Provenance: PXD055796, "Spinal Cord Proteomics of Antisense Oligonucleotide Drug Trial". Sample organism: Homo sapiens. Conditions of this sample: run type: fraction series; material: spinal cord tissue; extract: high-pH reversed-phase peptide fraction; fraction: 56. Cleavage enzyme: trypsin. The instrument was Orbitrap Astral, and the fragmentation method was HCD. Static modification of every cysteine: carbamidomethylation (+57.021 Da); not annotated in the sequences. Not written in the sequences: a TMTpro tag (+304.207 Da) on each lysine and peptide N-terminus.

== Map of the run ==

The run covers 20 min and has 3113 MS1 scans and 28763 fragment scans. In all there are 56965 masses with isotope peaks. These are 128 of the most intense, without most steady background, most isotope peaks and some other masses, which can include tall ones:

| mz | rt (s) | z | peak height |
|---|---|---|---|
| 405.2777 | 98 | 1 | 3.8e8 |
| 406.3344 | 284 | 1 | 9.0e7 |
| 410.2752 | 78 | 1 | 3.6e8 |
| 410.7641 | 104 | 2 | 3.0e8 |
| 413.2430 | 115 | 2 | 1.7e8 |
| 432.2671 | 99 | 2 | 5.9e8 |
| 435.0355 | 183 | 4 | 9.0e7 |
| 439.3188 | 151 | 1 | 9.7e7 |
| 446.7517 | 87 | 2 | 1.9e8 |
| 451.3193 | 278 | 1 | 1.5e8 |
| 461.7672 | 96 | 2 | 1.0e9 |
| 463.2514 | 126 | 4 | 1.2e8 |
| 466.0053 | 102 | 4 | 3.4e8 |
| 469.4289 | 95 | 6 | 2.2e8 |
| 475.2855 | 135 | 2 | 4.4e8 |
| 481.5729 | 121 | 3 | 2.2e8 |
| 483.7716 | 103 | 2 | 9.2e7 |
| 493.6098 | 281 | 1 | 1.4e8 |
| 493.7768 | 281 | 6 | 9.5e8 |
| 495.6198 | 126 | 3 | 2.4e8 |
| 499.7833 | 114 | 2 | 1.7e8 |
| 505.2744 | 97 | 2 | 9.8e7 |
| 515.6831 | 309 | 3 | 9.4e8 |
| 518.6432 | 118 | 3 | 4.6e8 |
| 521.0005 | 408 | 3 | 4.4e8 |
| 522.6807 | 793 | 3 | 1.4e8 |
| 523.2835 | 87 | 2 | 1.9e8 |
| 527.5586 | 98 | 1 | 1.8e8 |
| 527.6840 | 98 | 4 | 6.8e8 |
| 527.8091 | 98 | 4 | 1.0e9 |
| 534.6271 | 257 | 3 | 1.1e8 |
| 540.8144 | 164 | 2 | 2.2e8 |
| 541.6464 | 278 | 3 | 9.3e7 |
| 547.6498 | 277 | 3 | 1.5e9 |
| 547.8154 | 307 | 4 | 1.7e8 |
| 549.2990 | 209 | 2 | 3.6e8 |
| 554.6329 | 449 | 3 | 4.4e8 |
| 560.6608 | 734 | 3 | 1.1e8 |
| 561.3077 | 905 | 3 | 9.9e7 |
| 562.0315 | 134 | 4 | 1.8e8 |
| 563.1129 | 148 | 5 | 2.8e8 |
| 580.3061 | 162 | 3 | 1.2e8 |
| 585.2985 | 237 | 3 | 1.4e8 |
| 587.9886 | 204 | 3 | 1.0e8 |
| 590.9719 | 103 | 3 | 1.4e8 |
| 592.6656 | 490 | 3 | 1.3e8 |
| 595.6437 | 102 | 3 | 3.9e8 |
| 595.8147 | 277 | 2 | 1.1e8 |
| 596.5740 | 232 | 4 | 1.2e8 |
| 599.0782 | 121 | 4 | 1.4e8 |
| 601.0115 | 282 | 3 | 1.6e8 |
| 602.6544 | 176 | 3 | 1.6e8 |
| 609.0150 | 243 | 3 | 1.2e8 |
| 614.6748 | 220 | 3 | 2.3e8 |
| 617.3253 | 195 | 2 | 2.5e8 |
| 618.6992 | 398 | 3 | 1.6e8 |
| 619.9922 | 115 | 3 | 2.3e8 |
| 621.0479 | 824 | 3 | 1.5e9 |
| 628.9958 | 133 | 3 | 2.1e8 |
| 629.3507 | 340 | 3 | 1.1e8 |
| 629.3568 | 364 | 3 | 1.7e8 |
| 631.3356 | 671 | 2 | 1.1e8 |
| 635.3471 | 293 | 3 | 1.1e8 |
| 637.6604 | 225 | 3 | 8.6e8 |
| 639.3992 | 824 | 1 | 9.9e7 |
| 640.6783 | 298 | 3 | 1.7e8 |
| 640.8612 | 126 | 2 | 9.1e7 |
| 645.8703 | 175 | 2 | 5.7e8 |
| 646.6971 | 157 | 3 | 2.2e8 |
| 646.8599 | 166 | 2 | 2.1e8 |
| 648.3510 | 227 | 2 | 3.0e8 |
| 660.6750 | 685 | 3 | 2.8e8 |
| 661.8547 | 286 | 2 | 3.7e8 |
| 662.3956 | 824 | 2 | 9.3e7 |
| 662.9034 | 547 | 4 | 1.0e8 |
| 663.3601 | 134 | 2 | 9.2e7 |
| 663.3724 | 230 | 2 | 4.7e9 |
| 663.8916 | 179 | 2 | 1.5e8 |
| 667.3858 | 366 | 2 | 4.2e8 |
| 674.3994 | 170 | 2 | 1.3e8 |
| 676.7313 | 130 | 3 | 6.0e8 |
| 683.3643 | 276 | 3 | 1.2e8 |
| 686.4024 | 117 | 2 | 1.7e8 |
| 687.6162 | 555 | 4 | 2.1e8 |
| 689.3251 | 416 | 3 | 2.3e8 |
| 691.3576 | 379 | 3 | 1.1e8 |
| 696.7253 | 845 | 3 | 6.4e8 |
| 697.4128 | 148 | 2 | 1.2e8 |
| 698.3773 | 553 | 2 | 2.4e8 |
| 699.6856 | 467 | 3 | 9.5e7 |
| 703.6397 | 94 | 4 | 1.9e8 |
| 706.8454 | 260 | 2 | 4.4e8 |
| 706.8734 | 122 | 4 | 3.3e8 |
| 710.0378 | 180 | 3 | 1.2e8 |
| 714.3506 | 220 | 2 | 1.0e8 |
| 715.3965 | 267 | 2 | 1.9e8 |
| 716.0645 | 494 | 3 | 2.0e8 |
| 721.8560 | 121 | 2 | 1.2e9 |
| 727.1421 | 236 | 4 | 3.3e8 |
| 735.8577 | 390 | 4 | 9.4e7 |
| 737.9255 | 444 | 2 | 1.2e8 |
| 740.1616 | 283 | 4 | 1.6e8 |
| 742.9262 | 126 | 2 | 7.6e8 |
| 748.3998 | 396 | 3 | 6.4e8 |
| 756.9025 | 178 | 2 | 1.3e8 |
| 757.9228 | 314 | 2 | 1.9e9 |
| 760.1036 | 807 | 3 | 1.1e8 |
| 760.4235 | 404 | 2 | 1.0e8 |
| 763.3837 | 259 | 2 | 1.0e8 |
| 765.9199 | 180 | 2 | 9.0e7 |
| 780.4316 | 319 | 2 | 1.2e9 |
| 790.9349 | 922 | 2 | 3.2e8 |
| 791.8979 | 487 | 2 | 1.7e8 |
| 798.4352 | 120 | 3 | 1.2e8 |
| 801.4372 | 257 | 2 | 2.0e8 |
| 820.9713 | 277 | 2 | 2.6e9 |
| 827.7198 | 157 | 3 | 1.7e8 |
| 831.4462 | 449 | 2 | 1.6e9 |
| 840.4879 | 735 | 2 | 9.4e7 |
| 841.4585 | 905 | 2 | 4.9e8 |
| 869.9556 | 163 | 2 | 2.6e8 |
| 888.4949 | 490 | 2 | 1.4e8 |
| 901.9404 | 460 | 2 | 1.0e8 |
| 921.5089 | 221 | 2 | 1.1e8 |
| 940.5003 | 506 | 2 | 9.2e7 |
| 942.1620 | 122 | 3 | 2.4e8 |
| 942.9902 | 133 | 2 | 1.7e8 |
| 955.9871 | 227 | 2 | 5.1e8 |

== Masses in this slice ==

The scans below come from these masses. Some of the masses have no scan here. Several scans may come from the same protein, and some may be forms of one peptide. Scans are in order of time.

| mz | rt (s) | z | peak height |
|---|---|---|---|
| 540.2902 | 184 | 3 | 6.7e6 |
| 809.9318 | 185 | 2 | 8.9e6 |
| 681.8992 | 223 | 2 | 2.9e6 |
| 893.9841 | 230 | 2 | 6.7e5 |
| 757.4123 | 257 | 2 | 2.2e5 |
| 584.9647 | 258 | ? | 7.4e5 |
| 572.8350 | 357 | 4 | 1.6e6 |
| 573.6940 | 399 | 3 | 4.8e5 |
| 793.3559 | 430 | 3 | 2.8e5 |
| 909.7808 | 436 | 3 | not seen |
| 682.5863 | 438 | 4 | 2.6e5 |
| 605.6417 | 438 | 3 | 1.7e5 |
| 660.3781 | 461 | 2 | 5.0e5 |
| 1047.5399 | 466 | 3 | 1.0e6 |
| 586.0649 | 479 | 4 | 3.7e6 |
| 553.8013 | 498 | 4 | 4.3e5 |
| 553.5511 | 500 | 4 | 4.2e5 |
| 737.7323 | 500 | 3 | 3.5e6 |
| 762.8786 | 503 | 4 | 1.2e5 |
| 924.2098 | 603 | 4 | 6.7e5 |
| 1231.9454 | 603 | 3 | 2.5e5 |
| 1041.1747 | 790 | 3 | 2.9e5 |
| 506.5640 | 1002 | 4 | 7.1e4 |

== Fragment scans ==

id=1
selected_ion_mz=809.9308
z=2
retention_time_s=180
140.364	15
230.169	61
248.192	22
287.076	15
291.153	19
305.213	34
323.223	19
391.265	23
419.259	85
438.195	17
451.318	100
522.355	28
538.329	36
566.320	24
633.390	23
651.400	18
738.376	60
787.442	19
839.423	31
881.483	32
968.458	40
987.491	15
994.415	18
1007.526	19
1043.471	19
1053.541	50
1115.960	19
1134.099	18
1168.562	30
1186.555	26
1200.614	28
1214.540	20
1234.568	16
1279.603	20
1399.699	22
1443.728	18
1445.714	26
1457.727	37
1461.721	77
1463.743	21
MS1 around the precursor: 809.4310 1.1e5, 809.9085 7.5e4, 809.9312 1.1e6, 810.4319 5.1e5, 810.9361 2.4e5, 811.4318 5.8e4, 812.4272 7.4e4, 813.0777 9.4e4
Fragment annotation: tag ion = 305.21 | a1 = 391.27 | b1 = 419.26 | y1 = 451.32 | y2 = 522.36 | a2 = 538.33 | b2 = 566.32 | y3-H2O = 633.39 | y3 = 651.40 | b4 = 738.38 | b5 = 839.42 | y5 = 881.48 | b6 = 968.46 | y7 = 1053.54 | b8 = 1168.56 | y8 = 1200.61
Proposed peptide: NFGDTEEAK
How sure: 99%
From: Alpha-1-antitrypsin (SERPINA1, P01009)

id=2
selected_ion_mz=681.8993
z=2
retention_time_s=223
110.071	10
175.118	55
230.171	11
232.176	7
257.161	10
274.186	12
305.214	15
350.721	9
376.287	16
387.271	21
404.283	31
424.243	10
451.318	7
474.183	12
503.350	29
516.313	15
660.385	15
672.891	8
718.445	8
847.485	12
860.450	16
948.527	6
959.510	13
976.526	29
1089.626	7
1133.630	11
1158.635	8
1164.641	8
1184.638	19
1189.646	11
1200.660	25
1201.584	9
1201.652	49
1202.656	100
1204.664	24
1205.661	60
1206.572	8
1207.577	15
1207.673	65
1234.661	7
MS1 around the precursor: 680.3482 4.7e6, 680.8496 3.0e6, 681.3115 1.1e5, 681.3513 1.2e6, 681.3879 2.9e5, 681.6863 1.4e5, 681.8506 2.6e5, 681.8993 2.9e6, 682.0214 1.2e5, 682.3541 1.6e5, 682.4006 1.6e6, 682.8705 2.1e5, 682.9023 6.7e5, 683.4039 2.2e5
Fragment annotation: y1 = 175.12 | y2-NH3 = 257.16 | y2 = 274.19 | tag ion = 305.21 | a1 = 376.29 | y3 = 387.27 | b1 = 404.28 | internal-SQEE = 474.18 | b2 = 503.35 | y4 = 516.31 | precursor-H2O 2+ = 672.89 | b4 = 718.45 | b5 = 847.49 | y7 = 860.45 | a6 = 948.53 | y8 = 959.51 | b6 = 976.53 | b7 = 1089.63
Proposed peptide: VVSQEEIVR
How sure: 99%
From: ATP-dependent translocase ABCB1 (ABCB1, P08183)

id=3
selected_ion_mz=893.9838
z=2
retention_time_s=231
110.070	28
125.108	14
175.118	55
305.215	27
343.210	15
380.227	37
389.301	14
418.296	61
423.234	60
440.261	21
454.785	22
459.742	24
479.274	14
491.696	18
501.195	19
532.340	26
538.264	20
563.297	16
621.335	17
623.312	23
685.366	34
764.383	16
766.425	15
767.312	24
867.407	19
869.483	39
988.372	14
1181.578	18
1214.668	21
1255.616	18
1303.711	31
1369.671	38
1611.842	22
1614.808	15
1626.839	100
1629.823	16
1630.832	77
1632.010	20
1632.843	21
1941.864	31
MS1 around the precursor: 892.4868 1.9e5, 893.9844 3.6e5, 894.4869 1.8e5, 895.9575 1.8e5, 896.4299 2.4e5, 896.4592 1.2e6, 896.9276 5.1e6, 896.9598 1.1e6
Fragment annotation: y1 = 175.12 | tag ion = 305.22 | y3 = 343.21 | b1 = 418.30 | y4-NH3 = 423.23 | y4 = 440.26 | internal-NQEE = 501.20 | b2 = 532.34 | y7 = 685.37 | y9 = 869.48 | y12 = 1255.62 | y13 = 1369.67
Proposed peptide: INQEELASGTPPAR
How sure: 99%
From: FYN-binding protein 1 (FYB1, O15117)

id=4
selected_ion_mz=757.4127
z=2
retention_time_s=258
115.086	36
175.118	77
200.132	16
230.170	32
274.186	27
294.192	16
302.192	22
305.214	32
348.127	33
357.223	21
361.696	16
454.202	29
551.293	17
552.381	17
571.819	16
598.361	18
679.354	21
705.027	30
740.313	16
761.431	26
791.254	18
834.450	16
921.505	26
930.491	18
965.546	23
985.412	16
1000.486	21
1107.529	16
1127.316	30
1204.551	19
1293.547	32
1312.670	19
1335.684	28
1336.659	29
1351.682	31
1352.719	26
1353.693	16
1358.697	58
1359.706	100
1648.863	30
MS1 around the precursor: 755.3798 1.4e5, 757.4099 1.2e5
Fragment annotation: y1 = 175.12 | y2 = 274.19 | tag ion = 305.21 | y3-H2O = 357.22 | b4 = 761.43 | y7-H2O = 834.45 | y8 = 965.55
Proposed peptide: EDLVYQSTVR
How sure: 60%
From: Immunoglobulin superfamily member 21 (IGSF21, Q96ID5), if the peptide is right

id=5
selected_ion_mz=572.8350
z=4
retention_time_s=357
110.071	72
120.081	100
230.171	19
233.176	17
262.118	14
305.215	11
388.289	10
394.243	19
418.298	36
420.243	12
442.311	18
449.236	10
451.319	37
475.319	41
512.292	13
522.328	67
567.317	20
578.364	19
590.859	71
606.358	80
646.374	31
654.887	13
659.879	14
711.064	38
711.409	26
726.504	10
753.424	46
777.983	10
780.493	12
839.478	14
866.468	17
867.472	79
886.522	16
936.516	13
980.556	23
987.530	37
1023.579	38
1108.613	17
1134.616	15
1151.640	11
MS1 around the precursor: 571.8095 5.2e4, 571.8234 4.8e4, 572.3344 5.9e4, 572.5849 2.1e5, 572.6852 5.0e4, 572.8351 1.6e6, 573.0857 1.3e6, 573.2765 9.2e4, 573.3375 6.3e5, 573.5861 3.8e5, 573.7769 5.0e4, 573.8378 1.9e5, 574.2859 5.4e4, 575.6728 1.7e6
Fragment annotation: imm(H) = 110.07 | imm(F) = 120.08 | internal-FN = 262.12 | tag ion = 305.22 | y4 3+ = 394.24 | b1 = 418.30 | y2 2+ = 442.31 | y1 = 451.32 | b2 = 475.32 | y3 2+ = 522.33 | a3 = 578.36 | y4 2+ = 590.86 | b3 = 606.36 | y5-NH3 2+ = 646.37 | y5 2+ = 654.89 | b4 = 753.42 | a5 = 839.48 | b5 = 867.47 | b6 = 980.56 | b7 = 1108.61
Proposed peptide: LGMFNIQHCKK
How sure: 99%
From: Alpha-1-antitrypsin (SERPINA1, P01009)

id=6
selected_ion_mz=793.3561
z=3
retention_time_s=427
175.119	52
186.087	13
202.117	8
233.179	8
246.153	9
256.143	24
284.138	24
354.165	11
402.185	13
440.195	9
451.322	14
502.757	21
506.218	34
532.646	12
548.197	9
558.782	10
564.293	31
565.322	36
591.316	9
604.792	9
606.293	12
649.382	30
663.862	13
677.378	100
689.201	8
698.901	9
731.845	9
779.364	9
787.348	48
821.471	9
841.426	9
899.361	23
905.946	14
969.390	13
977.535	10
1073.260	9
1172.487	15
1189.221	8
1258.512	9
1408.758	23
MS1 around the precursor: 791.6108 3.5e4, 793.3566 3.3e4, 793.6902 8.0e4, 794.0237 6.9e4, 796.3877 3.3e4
Fragment annotation: y1 = 175.12 | internal-AN = 186.09 | internal-PW-CO = 256.14 | internal-PW = 284.14 | y4 = 506.22 | b3 = 564.29 | a4 = 649.38 | b4 = 677.38 | precursor-H2O 3+ = 787.35 | y15-NH3 2+ = 899.36 | y8 = 969.39 | y11 = 1258.51
Proposed peptide: SDGLPWCSTTANYDTDDR
How sure: 90%
From: Matrix metalloproteinase-9 (MMP9, P14780)

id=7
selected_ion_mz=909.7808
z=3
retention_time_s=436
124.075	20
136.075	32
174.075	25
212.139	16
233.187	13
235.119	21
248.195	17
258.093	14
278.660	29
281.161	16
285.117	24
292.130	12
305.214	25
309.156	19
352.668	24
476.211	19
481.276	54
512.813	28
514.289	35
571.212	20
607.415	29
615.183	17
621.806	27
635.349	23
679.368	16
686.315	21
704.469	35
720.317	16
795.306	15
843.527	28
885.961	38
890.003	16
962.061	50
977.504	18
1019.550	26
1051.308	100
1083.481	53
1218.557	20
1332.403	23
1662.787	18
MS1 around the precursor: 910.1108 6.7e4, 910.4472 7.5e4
Fragment annotation: imm(Y) = 136.08 | tag ion = 305.21 | internal-PPN = 309.16 | y6 2+ = 481.28 | y3 = 607.42 | y9 2+ = 635.35 | y4 = 704.47 | b7 = 1083.48
Proposed peptide: DFSEDQGYPDPPNPCPVGK
How sure: 90%
From: Neuroendocrine protein 7B2 (SCG5, P05408)

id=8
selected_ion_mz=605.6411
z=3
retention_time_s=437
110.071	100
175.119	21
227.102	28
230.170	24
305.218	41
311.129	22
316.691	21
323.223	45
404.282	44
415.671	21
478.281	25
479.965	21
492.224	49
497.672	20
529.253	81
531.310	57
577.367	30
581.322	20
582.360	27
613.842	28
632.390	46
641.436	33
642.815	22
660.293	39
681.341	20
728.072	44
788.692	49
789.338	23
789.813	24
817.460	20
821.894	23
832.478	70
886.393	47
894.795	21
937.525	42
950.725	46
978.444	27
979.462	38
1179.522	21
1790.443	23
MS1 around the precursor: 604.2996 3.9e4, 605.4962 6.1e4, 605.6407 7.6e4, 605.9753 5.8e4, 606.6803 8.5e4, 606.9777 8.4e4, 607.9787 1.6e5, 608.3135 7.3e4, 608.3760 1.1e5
Fragment annotation: y1 = 175.12 | b1 = 404.28 | y8 2+ = 492.22 | y4 = 529.25 | b3 = 632.39 | y5 = 660.29 | y6 = 789.34 | b5 = 832.48 | y7 = 886.39
Proposed peptide: VLDAEPPEMPPCR
How sure: 99%
From: Neuron navigator 1 (NAV1, Q8NEY1)

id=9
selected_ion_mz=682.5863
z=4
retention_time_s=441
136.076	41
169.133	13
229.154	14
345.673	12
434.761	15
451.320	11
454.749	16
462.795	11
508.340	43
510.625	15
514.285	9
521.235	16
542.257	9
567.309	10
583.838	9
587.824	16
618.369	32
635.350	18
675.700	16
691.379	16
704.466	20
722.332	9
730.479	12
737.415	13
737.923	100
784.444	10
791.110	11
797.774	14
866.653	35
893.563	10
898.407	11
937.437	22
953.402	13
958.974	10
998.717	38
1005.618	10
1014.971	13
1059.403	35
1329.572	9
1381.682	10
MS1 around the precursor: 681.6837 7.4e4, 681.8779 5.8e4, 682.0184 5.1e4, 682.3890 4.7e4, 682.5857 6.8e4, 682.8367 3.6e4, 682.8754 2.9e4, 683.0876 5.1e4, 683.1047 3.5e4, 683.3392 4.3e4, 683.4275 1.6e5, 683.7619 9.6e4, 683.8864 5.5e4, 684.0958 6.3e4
Fragment annotation: imm(Y) = 136.08 | y1 = 451.32 | y2 = 508.34 | internal-PDPPN = 521.24 | b2 = 567.31 | y9 2+ = 635.35 | y4 = 704.47 | b5 = 898.41
Proposed peptide: DFSEDQGYPDPPNPCPVGK
How sure: 90%
From: Neuroendocrine protein 7B2 (SCG5, P05408)

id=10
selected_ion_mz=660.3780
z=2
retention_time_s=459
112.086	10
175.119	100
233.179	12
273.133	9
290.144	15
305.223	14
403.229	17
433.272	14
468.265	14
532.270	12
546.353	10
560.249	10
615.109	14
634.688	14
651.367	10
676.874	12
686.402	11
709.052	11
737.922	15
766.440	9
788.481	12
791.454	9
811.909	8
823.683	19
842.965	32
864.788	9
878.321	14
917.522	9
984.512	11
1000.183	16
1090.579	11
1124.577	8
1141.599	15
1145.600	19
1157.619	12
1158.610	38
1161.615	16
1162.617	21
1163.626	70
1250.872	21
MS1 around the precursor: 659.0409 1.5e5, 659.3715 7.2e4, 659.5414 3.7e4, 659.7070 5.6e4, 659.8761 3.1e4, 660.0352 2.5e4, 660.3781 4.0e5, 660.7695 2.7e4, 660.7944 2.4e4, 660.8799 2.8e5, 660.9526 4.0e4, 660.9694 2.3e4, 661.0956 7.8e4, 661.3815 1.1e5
Fragment annotation: imm(R-NH3) = 112.09 | y1 = 175.12 | y2 = 290.14 | y3 = 403.23 | b1 = 433.27 | y4 = 532.27 | b2 = 546.35 | precursor-H2O 2+ = 651.37 | b4 = 788.48 | b5 = 917.52
Proposed peptide: QLLEELDR
How sure: 99%
From: Glutamate receptor 4 (GRIA4, P48058)

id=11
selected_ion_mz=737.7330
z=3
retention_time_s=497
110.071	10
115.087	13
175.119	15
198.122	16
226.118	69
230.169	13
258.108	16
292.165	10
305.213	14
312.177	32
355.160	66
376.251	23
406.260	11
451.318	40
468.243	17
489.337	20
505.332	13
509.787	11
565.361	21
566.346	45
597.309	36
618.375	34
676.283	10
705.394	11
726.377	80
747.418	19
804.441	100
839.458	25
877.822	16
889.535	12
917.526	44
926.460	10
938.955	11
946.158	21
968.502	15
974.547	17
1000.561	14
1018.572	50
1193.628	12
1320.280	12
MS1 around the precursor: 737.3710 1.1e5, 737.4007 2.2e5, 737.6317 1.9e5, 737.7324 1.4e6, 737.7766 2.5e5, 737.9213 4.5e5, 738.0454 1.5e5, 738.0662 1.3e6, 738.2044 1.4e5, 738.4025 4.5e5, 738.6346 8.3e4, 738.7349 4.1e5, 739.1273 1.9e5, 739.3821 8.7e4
Fragment annotation: internal-PQ-CO = 198.12 | internal-PQ = 226.12 | internal-QE = 258.11 | tag ion = 305.21 | internal-PQE = 355.16 | b1 = 376.25 | y1 = 451.32 | internal-PQEI = 468.24 | b2 = 489.34 | y2 = 566.35 | y7 2+ = 597.31 | b3 = 618.38 | y3 = 726.38 | b4 = 747.42 | b5 = 804.44 | y4 = 839.46 | a6 = 889.54 | b6 = 917.53 | y5 = 968.50 | b7-H2O = 1000.56 | b7 = 1018.57
Proposed peptide: ALEEGLTPQEICDK
How sure: 99%
From: Methionine--tRNA ligase, cytoplasmic (MARS1, P56192)

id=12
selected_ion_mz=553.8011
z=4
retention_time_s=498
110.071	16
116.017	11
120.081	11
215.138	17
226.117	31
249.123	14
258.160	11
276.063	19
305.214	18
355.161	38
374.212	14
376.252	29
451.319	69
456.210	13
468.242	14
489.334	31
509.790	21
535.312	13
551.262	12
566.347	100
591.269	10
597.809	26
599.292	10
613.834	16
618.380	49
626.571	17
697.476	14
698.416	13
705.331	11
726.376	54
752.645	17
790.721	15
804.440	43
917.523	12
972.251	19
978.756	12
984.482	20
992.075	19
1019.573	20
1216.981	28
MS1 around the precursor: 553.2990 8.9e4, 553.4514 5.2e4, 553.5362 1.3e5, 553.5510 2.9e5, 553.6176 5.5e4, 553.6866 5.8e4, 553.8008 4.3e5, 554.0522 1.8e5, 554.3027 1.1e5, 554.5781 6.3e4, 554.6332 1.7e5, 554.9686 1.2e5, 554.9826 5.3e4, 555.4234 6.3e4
Fragment annotation: internal-LT = 215.14 | internal-PQ = 226.12 | internal-CD = 276.06 | tag ion = 305.21 | internal-PQE = 355.16 | b1 = 376.25 | y1 = 451.32 | internal-TPQE = 456.21 | internal-PQEI = 468.24 | b2 = 489.33 | y2 = 566.35 | b3 = 618.38 | y3 = 726.38 | b5 = 804.44 | b6 = 917.52
Proposed peptide: ALEEGLTPQEICDK picked at isotope +1
How sure: 99%
From: Methionine--tRNA ligase, cytoplasmic (MARS1, P56192)

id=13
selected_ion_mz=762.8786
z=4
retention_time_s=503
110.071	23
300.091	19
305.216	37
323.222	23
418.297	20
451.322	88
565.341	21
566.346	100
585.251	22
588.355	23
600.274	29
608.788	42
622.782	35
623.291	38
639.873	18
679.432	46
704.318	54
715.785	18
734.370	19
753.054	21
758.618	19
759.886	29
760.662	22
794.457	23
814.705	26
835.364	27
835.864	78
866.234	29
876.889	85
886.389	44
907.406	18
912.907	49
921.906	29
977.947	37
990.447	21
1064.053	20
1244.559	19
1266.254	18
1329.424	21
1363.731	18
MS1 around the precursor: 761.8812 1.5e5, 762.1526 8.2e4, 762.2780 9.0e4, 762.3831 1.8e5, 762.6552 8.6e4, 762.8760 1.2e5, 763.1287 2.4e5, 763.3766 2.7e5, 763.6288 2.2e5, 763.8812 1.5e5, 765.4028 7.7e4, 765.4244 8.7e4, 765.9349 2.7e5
Fragment annotation: imm(H) = 110.07 | tag ion = 305.22 | y1 = 451.32 | y2 = 566.35 | b8 2+ = 622.78 | y9 2+ = 639.87 | y3 = 679.43 | b9 2+ = 704.32 | precursor-NH3 4+ = 758.62 | y4 = 794.46 | b11 2+ = 835.36 | b12-H2O 2+ = 876.89 | b13-NH3 2+ = 912.91 | b14 2+ = 977.95 | b8 = 1244.56
Proposed peptide: EMEQNNGHYFDTAIVNSDLDK
How sure: 90%
From: Protein PALS1 (PALS1, Q8N3R9)

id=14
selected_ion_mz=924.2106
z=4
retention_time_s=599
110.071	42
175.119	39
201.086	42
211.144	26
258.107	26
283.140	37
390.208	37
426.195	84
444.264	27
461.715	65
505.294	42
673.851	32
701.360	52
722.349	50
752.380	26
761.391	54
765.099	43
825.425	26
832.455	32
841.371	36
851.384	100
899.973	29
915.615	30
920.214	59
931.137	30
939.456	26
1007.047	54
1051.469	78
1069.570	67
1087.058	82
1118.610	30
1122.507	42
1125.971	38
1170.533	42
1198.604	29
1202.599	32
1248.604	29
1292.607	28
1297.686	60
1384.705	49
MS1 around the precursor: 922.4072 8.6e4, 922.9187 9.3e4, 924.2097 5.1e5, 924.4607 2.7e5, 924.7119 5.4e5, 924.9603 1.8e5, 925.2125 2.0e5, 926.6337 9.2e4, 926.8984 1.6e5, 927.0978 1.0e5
Fragment annotation: imm(H) = 110.07 | y1 = 175.12 | internal-EA = 201.09 | internal-PL = 211.14 | internal-GEA = 258.11 | y4 = 390.21 | internal-PVDGG = 426.20 | b2 = 505.29 | y7 = 701.36 | b4 = 722.35 | y15-H2O 2+ = 752.38 | y15 2+ = 761.39 | b5 = 851.38 | y20 2+ = 1007.05 | b7 = 1051.47 | y11 = 1069.57 | y21 2+ = 1087.06 | b8 = 1122.51 | y12 = 1198.60 | b21 2+ = 1248.60 | b10 = 1292.61 | y13 = 1297.69 | y14 = 1384.71
Proposed peptide: EACGEAEAVATQCPAPLIHSVEPLTGPVDGGTR
How sure: 99%
From: Plexin-B1 (PLXNB1, O43157)

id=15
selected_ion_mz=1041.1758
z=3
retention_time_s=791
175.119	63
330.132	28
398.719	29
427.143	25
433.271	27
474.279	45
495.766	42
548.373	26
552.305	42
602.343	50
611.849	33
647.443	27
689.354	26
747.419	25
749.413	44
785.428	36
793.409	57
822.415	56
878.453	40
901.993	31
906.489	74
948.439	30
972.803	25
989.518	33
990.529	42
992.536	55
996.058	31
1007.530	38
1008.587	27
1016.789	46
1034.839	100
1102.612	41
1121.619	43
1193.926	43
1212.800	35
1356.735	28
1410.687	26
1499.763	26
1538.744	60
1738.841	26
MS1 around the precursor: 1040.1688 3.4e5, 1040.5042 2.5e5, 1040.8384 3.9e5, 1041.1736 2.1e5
Fragment annotation: y1 = 175.12 | internal-EAE = 330.13 | b1 = 433.27 | y3 = 474.28 | y4 = 602.34 | b4-NH3 = 689.35 | y5 = 749.41 | b5 = 793.41 | y6 = 878.45 | b6 = 906.49 | b7-H2O = 989.52 | b7-H2O 13C = 990.53 | b7 = 1007.53 | b8-H2O = 1102.61
Proposed peptide: QEGSSLTLTCEAESSQDLEFQWLR picked at isotope +3
How sure: 90%
From: Cell surface glycoprotein MUC18 (MCAM, P43121)

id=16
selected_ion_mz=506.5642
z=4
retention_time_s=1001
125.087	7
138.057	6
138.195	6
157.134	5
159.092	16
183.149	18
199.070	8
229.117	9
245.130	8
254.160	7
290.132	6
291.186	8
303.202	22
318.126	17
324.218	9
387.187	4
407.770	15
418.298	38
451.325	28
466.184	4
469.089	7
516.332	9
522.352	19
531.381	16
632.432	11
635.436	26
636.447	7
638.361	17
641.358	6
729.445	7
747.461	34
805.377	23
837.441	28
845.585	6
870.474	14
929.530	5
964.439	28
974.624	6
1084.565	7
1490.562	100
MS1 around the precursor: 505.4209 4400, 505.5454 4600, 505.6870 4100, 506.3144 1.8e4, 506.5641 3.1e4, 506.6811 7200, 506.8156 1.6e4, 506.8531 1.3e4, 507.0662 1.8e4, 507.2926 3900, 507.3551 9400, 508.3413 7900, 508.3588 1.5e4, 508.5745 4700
Fragment annotation: imm(W) = 159.09 | b1 = 418.30 | y1 = 451.33 | y6 2+ = 516.33 | y2 = 522.35 | b2 = 531.38 | b3 = 632.43 | y3 = 635.44 | b4-H2O = 729.45 | b4 = 747.46 | y5 = 845.59
Proposed peptide: ILTDIMWPIIAK picked at isotope +1
How sure: 99%
From: Bifunctional coenzyme A synthase (COASY, Q13057)

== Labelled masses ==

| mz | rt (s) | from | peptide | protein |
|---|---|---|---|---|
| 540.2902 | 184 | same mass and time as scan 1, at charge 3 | NFGDTEEAK | SERPINA1 |
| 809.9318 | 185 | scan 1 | NFGDTEEAK | SERPINA1 |
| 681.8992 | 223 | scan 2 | VVSQEEIVR | ABCB1 |
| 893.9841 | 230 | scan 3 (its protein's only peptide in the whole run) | INQEELASGTPPAR | FYB1 (rests on one peptide) |
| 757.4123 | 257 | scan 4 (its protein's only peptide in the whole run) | EDLVYQSTVR (uncertain) | IGSF21, if the peptide is right (rests on one peptide) |
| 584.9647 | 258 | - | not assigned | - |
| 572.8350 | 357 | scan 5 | LGMFNIQHCKK | SERPINA1 |
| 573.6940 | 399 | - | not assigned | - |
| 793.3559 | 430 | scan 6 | SDGLPWCSTTANYDTDDR | MMP9 |
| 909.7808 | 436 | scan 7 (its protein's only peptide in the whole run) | DFSEDQGYPDPPNPCPVGK | SCG5 (rests on one peptide) |
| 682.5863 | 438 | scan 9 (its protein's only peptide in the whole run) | DFSEDQGYPDPPNPCPVGK | SCG5 (rests on one peptide) |
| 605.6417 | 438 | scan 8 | VLDAEPPEMPPCR | NAV1 |
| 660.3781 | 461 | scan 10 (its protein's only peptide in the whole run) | QLLEELDR | GRIA4 (rests on one peptide) |
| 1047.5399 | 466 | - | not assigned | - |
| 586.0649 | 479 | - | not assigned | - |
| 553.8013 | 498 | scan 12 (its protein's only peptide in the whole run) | ALEEGLTPQEICDK picked at isotope +1 | MARS1 (rests on one peptide) |
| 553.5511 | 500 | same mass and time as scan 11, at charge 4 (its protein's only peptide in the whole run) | ALEEGLTPQEICDK | MARS1 (rests on one peptide) |
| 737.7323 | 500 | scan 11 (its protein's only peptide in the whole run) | ALEEGLTPQEICDK | MARS1 (rests on one peptide) |
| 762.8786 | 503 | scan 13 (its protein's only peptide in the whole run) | EMEQNNGHYFDTAIVNSDLDK | PALS1 (rests on one peptide) |
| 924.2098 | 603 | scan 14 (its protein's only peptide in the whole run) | EACGEAEAVATQCPAPLIHSVEPLTGPVDGGTR | PLXNB1 (rests on one peptide) |
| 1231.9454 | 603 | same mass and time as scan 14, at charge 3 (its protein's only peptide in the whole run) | EACGEAEAVATQCPAPLIHSVEPLTGPVDGGTR | PLXNB1 (rests on one peptide) |
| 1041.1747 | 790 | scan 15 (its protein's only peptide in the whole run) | QEGSSLTLTCEAESSQDLEFQWLR picked at isotope +3 | MCAM (rests on one peptide) |
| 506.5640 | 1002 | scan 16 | ILTDIMWPIIAK picked at isotope +1 | COASY |

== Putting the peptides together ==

- Scans 1 and 5: 2 peptides of Alpha-1-antitrypsin (SERPINA1, P01009). These scans cover residues 170-178 and 248-258 of its 418 residues.